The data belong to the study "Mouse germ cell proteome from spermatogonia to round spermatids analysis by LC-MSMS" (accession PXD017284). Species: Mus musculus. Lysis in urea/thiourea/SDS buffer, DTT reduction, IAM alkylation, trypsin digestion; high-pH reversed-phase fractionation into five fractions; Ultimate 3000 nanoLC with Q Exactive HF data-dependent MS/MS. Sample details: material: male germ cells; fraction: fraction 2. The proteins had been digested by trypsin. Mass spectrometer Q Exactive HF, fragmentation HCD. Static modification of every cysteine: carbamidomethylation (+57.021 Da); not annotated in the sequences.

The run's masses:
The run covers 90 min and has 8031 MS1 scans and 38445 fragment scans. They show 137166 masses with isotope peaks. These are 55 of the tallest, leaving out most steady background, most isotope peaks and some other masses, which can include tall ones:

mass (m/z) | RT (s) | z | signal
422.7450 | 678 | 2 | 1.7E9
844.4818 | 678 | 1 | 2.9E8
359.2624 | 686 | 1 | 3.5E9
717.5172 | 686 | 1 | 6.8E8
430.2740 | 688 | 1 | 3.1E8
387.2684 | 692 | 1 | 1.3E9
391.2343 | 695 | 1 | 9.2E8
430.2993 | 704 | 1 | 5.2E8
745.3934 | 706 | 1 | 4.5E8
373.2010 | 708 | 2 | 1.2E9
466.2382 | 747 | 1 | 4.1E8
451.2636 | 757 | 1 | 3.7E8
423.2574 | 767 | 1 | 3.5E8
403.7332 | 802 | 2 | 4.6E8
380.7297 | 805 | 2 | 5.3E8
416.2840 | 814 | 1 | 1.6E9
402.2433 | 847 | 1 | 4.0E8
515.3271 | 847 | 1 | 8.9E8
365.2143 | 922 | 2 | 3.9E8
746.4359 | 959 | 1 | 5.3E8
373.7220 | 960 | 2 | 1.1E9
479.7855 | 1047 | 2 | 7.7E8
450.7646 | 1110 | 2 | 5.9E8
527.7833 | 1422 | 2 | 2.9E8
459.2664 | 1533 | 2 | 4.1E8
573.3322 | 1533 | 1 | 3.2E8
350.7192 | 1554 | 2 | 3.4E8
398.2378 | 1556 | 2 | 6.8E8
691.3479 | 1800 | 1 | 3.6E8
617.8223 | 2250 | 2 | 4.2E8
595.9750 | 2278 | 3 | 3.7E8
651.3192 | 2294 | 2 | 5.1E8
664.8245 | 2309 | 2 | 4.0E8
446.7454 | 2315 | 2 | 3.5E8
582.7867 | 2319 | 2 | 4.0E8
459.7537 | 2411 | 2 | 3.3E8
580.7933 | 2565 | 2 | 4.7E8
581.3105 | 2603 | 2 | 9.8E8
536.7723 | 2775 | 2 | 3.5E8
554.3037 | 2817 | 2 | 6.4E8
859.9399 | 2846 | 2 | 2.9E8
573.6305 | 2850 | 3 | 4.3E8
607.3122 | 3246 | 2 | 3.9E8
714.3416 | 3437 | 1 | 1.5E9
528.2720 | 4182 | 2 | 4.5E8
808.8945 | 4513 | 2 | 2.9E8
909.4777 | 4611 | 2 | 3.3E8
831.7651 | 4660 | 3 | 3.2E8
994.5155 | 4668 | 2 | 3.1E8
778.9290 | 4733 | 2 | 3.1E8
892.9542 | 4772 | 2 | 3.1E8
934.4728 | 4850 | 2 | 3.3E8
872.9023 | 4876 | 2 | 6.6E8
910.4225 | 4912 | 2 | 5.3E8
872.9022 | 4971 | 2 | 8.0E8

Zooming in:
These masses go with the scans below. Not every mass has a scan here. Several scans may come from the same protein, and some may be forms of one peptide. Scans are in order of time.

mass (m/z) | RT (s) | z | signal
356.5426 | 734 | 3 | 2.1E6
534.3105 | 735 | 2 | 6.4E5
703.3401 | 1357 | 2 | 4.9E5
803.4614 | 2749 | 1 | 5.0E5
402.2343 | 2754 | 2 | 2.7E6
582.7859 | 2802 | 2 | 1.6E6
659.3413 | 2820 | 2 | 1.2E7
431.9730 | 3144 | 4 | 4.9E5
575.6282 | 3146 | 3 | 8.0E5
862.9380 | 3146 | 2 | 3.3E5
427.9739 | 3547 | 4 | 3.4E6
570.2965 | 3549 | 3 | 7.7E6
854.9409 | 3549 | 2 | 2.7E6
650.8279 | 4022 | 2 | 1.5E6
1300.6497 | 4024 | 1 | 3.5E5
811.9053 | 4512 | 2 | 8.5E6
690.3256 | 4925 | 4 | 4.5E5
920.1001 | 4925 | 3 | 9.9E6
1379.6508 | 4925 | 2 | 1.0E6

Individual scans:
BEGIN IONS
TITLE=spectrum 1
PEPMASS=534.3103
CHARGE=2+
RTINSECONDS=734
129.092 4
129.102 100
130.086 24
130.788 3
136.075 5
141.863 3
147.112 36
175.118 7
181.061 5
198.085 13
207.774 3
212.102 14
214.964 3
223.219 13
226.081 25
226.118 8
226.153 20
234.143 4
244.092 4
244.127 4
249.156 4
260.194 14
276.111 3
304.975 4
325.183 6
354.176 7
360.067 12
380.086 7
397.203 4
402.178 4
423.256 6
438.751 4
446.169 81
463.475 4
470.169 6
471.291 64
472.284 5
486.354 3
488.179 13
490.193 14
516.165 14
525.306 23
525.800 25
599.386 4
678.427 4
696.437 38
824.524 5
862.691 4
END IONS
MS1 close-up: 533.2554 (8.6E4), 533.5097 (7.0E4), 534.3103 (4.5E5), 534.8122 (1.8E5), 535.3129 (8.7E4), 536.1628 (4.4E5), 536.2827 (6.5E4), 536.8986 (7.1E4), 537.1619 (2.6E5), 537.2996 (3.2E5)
Fragment matches: 147.112 [y1], 260.194 [y2], 471.291 [y4], 599.386 [y5], 696.437 [y6], 824.524 [y7], 244.092 [b2], 129.102 [y1-H2O], 130.086 [y1-NH3], 226.081 [b2-H2O], 354.176 [b3-H2O], 226.118 [b4-H2O(2+)], 525.306 [precursor-H2O(2+)], 525.800 [precursor-NH3(2+)], 212.102 [int PN], 226.153 [int KP], 244.127 [int DK], 325.183 [int PNL]
Plausible peptides:
- QDKPKPNLK (0.99)
Protein: RAD51-associated protein 1 (Rad51ap1, Q8C551)

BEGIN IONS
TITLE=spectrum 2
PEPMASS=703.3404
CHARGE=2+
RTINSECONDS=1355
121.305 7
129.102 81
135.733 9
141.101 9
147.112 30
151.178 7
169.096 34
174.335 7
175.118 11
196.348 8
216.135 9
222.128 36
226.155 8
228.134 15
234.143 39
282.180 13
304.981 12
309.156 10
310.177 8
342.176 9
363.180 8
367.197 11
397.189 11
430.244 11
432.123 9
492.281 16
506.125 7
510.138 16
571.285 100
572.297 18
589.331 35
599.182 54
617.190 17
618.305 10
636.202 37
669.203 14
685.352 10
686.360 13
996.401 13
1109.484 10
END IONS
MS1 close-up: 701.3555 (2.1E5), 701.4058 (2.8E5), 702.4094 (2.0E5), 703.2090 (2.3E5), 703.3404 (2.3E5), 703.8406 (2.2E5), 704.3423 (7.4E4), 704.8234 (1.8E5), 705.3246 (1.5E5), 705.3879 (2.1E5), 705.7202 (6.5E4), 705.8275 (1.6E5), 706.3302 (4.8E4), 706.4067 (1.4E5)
Fragment matches: 147.112 [y1], 234.143 [y2], 363.180 [y3], 618.305 [y6], 996.401 [y9], 1109.484 [y10], 226.155 [b2], 129.102 [y1-H2O], 216.135 [y2-H2O], 342.176 [b6-H2O(2+)]
Plausible peptides:
- KPAIMCSPSAESK (0.99)
Protein: RAD51-associated protein 1 (Rad51ap1, Q8C551)

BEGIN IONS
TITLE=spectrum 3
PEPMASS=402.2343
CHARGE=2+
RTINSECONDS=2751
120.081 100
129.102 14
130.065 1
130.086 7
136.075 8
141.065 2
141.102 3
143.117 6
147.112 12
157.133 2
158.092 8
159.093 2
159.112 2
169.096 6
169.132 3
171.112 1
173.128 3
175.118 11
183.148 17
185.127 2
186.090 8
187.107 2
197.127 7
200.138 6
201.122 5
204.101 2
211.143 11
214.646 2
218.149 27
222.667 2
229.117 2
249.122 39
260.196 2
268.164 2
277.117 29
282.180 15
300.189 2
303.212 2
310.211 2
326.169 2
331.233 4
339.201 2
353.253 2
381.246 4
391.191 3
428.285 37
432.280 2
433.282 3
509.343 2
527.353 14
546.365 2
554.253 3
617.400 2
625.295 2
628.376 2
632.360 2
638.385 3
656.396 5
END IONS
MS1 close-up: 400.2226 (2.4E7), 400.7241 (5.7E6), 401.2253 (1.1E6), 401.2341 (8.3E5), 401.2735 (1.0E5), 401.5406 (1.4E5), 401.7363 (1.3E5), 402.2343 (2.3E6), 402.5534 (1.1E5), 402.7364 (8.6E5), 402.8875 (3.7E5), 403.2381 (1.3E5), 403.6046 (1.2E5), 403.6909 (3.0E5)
Fragment matches: 147.112 [y1], 218.149 [y2], 331.233 [y3], 428.285 [y4], 214.646 [y4(2+)], 527.353 [y5], 656.396 [y6], 277.117 [b2], 129.102 [y1-H2O], 130.086 [y1-NH3], 200.138 [y2-H2O], 201.122 [y2-NH3], 638.385 [y6-H2O], 249.122 [a2], 157.133 [int IA-CO], 169.132 [int VP-CO], 183.148 [int PI-CO], 185.127 [int IA], 197.127 [int VP], 211.143 [int PI], 229.117 [int EV], 282.180 [int PIA], 310.211 [int VPI], 326.169 [int EVP], 381.246 [int VPIA], 120.081 [immonium F]
Plausible peptides:
- FEVPIAK (0.99)
Protein: COMM domain-containing protein 5 (Commd5, A0A0R4J0U7)

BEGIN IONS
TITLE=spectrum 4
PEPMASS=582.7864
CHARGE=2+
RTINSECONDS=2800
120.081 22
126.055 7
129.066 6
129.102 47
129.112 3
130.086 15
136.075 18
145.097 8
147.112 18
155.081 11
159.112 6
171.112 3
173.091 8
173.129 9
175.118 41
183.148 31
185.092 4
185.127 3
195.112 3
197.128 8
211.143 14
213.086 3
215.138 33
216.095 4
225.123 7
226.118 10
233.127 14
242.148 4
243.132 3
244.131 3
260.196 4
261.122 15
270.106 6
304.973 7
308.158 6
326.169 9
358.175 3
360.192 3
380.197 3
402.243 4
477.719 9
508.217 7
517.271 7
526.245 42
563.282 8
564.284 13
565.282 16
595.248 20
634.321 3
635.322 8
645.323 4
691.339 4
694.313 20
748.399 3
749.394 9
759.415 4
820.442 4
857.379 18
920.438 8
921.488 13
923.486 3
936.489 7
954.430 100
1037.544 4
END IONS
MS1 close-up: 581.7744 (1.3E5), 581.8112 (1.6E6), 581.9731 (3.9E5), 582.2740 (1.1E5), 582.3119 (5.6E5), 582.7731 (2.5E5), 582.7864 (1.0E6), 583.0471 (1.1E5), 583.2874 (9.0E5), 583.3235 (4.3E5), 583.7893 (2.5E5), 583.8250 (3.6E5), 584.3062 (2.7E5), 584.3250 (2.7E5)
Fragment matches: 175.118 [y1], 508.217 [y4], 595.248 [y5], 694.313 [y6], 857.379 [y7], 954.430 [y8], 477.719 [y8(2+)], 526.245 [y9(2+)], 211.143 [b2], 183.148 [a2], 195.112 [int PP], 233.127 [int PY-CO], 261.122 [int PY], 358.175 [int PPY], 360.192 [int PYV], 129.112 [immonium R], 136.075 [immonium Y]
Plausible peptides:
- LPPYVSSMDR (0.99)
Protein: WD repeat-containing protein 91 (Wdr91, Q7TMQ7)

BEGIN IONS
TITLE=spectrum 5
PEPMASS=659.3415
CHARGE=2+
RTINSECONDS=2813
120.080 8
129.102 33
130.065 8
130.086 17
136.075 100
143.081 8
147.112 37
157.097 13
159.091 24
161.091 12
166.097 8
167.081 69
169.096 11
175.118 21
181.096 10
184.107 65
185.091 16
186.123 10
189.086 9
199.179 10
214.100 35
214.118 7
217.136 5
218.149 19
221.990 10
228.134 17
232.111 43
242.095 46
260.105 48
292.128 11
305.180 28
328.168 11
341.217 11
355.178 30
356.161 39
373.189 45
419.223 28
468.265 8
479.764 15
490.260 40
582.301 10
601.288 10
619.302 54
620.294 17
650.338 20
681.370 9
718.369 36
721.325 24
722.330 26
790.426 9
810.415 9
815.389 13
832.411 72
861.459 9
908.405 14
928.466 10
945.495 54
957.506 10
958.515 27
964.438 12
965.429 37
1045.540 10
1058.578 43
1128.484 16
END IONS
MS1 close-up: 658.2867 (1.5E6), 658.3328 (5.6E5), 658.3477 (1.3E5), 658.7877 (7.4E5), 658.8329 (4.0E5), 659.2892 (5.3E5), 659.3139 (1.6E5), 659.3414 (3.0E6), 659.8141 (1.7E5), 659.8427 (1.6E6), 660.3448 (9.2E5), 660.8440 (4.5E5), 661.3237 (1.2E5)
Fragment matches: 147.112 [y1], 218.149 [y2], 305.180 [y3], 419.223 [y4], 490.260 [y5], 619.302 [y6], 718.369 [y7], 832.411 [y8], 945.495 [y9], 1058.578 [y10], 260.105 [b2], 373.189 [b3], 129.102 [y1-H2O], 130.086 [y1-NH3], 601.288 [y6-H2O], 815.389 [y8-NH3], 928.466 [y9-NH3], 242.095 [b2-H2O], 355.178 [b3-H2O], 356.161 [b3-NH3], 468.265 [b4-H2O], 582.301 [b5-H2O], 681.370 [b6-H2O], 810.415 [b7-H2O], 232.111 [a2], 650.338 [precursor-H2O(2+)], 186.123 [int NV-CO], 214.118 [int NV], 228.134 [int LN], 341.217 [int LLN]
Plausible peptides:
- QMLLNVEANSAK (0.99)
Protein: Fibronectin type III and SPRY domain-containing protein 1 (Fsd1, Q7TPM6)

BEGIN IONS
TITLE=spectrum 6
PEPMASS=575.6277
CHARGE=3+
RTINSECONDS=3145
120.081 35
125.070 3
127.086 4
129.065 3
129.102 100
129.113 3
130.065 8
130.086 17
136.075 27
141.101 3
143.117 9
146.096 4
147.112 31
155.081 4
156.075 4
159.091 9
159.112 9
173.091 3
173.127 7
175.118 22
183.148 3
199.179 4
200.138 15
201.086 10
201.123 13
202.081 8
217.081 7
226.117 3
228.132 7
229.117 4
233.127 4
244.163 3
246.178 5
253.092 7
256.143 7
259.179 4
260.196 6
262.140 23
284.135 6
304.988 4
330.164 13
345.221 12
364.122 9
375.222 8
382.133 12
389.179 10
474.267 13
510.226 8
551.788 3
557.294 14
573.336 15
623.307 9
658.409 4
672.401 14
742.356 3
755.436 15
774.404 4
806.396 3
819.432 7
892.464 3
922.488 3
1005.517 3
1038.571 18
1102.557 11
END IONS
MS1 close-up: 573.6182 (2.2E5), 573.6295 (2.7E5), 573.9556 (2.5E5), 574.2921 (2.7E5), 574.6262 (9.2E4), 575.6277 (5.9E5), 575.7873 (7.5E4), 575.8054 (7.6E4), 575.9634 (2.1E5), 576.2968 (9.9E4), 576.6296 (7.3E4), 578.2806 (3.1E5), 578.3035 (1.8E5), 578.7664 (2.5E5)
Fragment matches: 175.118 [y1], 345.221 [y3], 474.267 [y4], 573.336 [y5], 672.401 [y6], 819.432 [y7], 1005.517 [y8], 1102.557 [y9], 551.788 [y9(2+)], 742.356 [y12(2+)], 806.396 [y13(2+)], 623.307 [b5], 755.436 [y7-CH4SO], 1038.571 [y9-CH4SO], 774.404 [y13-CH4SO(2+)], 129.113 [immonium R], 159.091 [immonium W]
Plausible peptides:
- LKEDHPWM[Oxidation]VVEGIR (0.99)
Protein: Fibronectin type III and SPRY domain-containing protein 1 (Fsd1, Q7TPM6)

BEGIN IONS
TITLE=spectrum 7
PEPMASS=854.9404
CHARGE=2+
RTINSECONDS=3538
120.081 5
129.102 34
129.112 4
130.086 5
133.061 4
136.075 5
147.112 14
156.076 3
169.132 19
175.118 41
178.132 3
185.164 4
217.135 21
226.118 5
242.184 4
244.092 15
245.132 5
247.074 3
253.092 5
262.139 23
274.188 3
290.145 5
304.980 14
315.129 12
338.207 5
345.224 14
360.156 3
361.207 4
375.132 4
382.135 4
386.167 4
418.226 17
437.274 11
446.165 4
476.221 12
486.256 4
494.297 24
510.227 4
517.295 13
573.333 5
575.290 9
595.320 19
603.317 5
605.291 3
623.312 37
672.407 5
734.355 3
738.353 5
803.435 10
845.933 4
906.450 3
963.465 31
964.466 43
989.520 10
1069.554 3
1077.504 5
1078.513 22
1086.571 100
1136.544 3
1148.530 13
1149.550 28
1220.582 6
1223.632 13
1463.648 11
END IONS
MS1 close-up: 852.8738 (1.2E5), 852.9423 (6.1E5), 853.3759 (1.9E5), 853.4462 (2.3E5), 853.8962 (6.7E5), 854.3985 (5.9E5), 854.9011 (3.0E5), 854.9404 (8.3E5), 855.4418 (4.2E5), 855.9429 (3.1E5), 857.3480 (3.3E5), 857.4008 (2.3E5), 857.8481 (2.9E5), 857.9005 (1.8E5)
Relative to scan 6, the neutral mass is about 16.00 Da lighter. Shared peaks include that scan's b5, y1, y3, y5 and y6. Moved by the same mass, divided by the ion's charge: that scan's y7 to 803.435, y8 to 989.520, y9 to 1086.571, y12(2+) to 734.355.
Fragment matches: 175.118 [y1], 345.224 [y3], 573.333 [y5], 672.407 [y6], 803.435 [y7], 989.520 [y8], 1086.571 [y9], 1223.632 [y10], 734.355 [y12(2+)], 242.184 [b2], 486.256 [b4], 623.312 [b5], 906.450 [b7], 1136.544 [b9], 1069.554 [y9-NH3], 603.317 [y10-H2O(2+)], 595.320 [a5], 845.933 [precursor-H2O(2+)], 382.135 [int EDH], 510.227 [int KEDH], 129.112 [immonium R]
Plausible peptides:
- LKEDHPWMVVEGIR (0.98)
Protein: Fibronectin type III and SPRY domain-containing protein 1 (Fsd1, Q7TPM6)
Apparently also in the isolation window: IMDQAANPQYVWDR (2+), giving 245.132 [b2], 290.145 [y2], 360.156 [b3], 476.221 [y3], 575.290 [y4], 738.353 [y5], 963.465 [y7], 1077.504 [y8]

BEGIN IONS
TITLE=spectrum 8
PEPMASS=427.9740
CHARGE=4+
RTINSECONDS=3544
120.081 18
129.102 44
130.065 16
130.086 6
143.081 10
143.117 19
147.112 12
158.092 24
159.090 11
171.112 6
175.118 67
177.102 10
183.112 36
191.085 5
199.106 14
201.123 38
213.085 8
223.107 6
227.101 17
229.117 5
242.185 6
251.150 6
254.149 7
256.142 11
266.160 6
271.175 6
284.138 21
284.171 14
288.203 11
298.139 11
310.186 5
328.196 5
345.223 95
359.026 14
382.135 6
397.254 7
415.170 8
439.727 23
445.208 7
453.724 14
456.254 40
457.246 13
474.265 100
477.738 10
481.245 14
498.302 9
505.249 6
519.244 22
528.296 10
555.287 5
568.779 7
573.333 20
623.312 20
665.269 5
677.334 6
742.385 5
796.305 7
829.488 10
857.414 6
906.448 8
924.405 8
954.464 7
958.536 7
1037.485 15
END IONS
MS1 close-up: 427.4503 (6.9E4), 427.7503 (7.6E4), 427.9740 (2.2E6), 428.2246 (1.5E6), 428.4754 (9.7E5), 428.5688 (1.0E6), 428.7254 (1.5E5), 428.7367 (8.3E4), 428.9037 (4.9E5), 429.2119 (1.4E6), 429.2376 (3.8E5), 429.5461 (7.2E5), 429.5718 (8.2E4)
Same neutral mass as scan 7, at another charge and at about the same time. Shared peaks include that scan's b2, b5, b7, y1, y3 and y5.
Fragment matches: 175.118 [y1], 288.203 [y2], 345.223 [y3], 474.265 [y4], 573.333 [y5], 242.185 [b2], 623.312 [b5], 906.448 [b7], 453.724 [b7(2+)], 1037.485 [b8], 519.244 [b8(2+)], 568.779 [b9(2+)], 158.092 [y1-NH3], 271.175 [y2-NH3], 328.196 [y3-NH3], 456.254 [y4-H2O], 445.208 [b7-NH3(2+)], 143.117 [int GI-CO], 171.112 [int GI], 256.142 [int PW-CO], 284.138 [int PW], 382.135 [int EDH], 159.090 [immonium W]
Plausible peptides:
- LKEDHPWMVVEGIR (0.98)
Protein: Fibronectin type III and SPRY domain-containing protein 1 (Fsd1, Q7TPM6)
Apparently also in the isolation window: EVPEAFLTLHK (3+), giving 147.112 [y1], 229.117 [b2], 284.171 [y2], 397.254 [y3], 498.302 [y4], 829.488 [y7], 958.536 [y8]

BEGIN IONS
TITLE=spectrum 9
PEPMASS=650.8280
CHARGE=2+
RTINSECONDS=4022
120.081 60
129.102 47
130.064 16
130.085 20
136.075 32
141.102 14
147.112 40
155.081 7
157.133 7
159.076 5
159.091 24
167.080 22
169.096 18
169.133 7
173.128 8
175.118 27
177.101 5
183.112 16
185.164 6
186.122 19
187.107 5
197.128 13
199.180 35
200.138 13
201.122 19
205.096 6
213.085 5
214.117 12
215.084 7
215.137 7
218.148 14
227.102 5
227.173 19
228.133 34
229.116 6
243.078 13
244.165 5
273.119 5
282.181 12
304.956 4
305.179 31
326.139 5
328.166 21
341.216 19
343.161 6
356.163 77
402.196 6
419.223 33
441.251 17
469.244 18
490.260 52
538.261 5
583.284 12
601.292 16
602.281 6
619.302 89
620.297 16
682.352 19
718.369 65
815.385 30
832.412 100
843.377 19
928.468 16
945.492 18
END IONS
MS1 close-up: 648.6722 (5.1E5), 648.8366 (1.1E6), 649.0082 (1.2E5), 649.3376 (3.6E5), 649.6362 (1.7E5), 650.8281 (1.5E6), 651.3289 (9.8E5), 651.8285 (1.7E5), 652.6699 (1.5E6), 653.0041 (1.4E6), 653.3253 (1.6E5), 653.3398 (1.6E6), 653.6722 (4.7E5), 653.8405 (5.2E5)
Relative to scan 5, this peptide measures about 17.03 Da lighter. Shared peaks include that scan's y2, y3, y4, y5, y6, y7, y8 and y9. Moved by the same mass: that scan's b2 to 243.078, b3 to 356.163.
Fragment matches: 147.112 [y1], 218.148 [y2], 305.179 [y3], 419.223 [y4], 490.260 [y5], 619.302 [y6], 718.369 [y7], 832.412 [y8], 945.492 [y9], 243.078 [b2], 356.163 [b3], 469.244 [b4], 583.284 [b5], 682.352 [b6], 129.102 [y1-H2O], 130.085 [y1-NH3], 200.138 [y2-H2O], 201.122 [y2-NH3], 402.196 [y4-NH3], 601.292 [y6-H2O], 602.281 [y6-NH3], 815.385 [y8-NH3], 928.468 [y9-NH3], 215.084 [a2], 328.166 [a3], 441.251 [a4], 159.076 [int SA], 186.122 [int NV-CO], 199.180 [int LL-CO], 214.117 [int NV], 227.173 [int LL], 228.133 [int LN], 229.116 [int VE], 273.119 [int ANS], 341.216 [int LLN], 343.161 [int NVE]
Plausible peptides:
- [Gln->pyro-Glu]-QMLLNVEANSAK (0.99)
Protein: Fibronectin type III and SPRY domain-containing protein 1 (Fsd1, Q7TPM6)

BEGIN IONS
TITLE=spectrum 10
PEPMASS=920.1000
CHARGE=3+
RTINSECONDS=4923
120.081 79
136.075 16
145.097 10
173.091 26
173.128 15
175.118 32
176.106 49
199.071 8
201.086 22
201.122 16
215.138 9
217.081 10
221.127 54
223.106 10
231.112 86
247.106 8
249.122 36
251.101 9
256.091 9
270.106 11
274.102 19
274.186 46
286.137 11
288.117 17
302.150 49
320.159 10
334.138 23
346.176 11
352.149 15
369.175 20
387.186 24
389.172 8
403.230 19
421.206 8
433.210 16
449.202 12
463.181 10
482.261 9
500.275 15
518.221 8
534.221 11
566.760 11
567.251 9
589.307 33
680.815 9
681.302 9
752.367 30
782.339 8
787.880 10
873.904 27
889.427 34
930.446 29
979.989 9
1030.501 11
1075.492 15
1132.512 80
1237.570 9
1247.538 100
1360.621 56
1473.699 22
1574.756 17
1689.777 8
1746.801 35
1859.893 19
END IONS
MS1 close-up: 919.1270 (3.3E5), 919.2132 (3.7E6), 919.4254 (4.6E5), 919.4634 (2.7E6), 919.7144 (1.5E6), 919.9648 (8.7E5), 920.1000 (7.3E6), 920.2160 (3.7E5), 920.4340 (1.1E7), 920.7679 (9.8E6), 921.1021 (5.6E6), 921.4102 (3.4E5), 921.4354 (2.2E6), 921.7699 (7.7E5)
Fragment matches: 175.118 [y1], 274.186 [y2], 403.230 [y3], 589.307 [y4], 752.367 [y5], 889.427 [y6], 1075.492 [y8], 1132.512 [y9], 566.760 [y9(2+)], 1247.538 [y10], 1360.621 [y11], 680.815 [y11(2+)], 1473.699 [y12], 1574.756 [y13], 787.880 [y13(2+)], 1689.777 [y14], 1746.801 [y15], 873.904 [y15(2+)], 1859.893 [y16], 930.446 [y16(2+)], 979.989 [y17(2+)], 1030.501 [y18(2+)], 249.122 [b2], 320.159 [b3], 449.202 [b4], 231.112 [b2-H2O], 302.150 [b3-H2O], 518.221 [b5-H2O], 782.339 [b7-H2O], 221.127 [a2], 421.206 [a4], 145.097 [int TA-CO], 173.091 [int TA], 173.128 [int TV-CO], 199.071 [int ES-H2O], 201.086 [int AE], 201.122 [int TV], 215.138 [int TL], 217.081 [int ES], 223.106 [int SY-CO], 251.101 [int SY], 256.091 [int GDT-H2O], 270.106 [int AES-H2O], 274.102 [int GDT], 286.137 [int LGD], 288.117 [int AES], 334.138 [int SYT-H2O], 352.149 [int SYT], 387.186 [int LGDT], 120.081 [immonium F], 136.075 [immonium Y]
Plausible peptides:
- FTAESYTVLGDTLIDGGEHYWEVR (0.99)
Protein: Fibronectin type III and SPRY domain-containing protein 1 (Fsd1, Q7TPM6)

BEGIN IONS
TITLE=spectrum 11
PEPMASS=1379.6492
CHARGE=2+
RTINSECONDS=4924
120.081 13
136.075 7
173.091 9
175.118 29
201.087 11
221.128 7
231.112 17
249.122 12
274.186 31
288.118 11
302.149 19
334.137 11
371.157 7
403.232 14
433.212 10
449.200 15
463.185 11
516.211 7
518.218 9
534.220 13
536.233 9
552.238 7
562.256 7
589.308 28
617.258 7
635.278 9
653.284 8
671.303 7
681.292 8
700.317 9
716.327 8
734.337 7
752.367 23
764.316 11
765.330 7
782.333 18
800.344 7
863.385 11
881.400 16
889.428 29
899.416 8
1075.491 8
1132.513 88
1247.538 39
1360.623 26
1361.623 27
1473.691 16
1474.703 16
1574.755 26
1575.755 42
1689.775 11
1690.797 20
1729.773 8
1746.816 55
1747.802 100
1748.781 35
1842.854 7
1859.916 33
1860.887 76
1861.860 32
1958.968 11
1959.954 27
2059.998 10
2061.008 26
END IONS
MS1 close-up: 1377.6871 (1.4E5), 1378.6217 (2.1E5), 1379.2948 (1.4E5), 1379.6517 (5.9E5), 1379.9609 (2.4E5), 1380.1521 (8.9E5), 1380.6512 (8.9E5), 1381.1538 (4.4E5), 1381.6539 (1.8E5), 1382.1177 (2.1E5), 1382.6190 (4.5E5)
Same neutral mass as scan 10, in a different charge state and at about the same time. The peaks in common include scan 10's y8, y9, y10, y11, y12, y13, y14 and y15.
Fragment matches: 175.118 [y1], 274.186 [y2], 403.232 [y3], 589.308 [y4], 752.367 [y5], 889.428 [y6], 1075.491 [y8], 1132.513 [y9], 1247.538 [y10], 1360.623 [y11], 1473.691 [y12], 1574.755 [y13], 1689.775 [y14], 1746.816 [y15], 1958.968 [y17], 2059.998 [y18], 249.122 [b2], 449.200 [b4], 536.233 [b5], 800.344 [b7], 899.416 [b8], 1729.773 [y15-NH3], 1842.854 [y16-NH3], 231.112 [b2-H2O], 302.149 [b3-H2O], 518.218 [b5-H2O], 681.292 [b6-H2O], 782.333 [b7-H2O], 881.400 [b8-H2O], 221.128 [a2], 173.091 [int TA], 201.087 [int AE], 288.118 [int AES], 120.081 [immonium F], 136.075 [immonium Y], 1361.623 [y11+i], 1474.703 [y12+i], 1575.755 [y13+i]
Plausible peptides:
- FTAESYTVLGDTLIDGGEHYWEVR (0.99)
Protein: Fibronectin type III and SPRY domain-containing protein 1 (Fsd1, Q7TPM6)

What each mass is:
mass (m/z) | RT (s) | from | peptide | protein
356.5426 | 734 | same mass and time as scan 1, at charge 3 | QDKPKPNLK | Rad51ap1
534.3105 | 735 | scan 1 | QDKPKPNLK | Rad51ap1
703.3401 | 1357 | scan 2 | KPAIMCSPSAESK | Rad51ap1
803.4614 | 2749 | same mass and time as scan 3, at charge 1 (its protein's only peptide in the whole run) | FEVPIAK | Commd5 (rests on one peptide)
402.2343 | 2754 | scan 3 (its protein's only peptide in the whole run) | FEVPIAK | Commd5 (rests on one peptide)
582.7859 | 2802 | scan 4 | LPPYVSSMDR | Wdr91
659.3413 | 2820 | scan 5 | QMLLNVEANSAK | Fsd1
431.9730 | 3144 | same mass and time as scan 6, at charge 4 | LKEDHPWM[Oxidation]VVEGIR | Fsd1
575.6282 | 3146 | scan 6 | LKEDHPWM[Oxidation]VVEGIR | Fsd1
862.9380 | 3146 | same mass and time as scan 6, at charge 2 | LKEDHPWM[Oxidation]VVEGIR | Fsd1
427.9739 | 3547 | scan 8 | LKEDHPWMVVEGIR | Fsd1
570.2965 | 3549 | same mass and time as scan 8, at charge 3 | LKEDHPWMVVEGIR | Fsd1
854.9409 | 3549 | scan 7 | LKEDHPWMVVEGIR | Fsd1
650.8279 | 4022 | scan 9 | [Gln->pyro-Glu]-QMLLNVEANSAK | Fsd1
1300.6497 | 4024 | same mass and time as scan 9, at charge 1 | [Gln->pyro-Glu]-QMLLNVEANSAK | Fsd1
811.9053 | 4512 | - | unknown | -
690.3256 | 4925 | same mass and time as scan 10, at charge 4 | FTAESYTVLGDTLIDGGEHYWEVR | Fsd1
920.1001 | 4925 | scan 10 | FTAESYTVLGDTLIDGGEHYWEVR | Fsd1
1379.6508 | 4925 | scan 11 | FTAESYTVLGDTLIDGGEHYWEVR | Fsd1

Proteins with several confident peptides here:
- Scans 1 and 2: 2 peptides of RAD51-associated protein 1 (Rad51ap1, Q8C551). These scans cover residues 46-54 and 270-282 of its 337 residues.
- Scans 5, 6, 7, 8, 9, 10 and 11: 3 peptides of Fibronectin type III and SPRY domain-containing protein 1 (Fsd1, Q7TPM6). These scans cover residues 31-42, 213-226 and 338-361 of its 496 residues.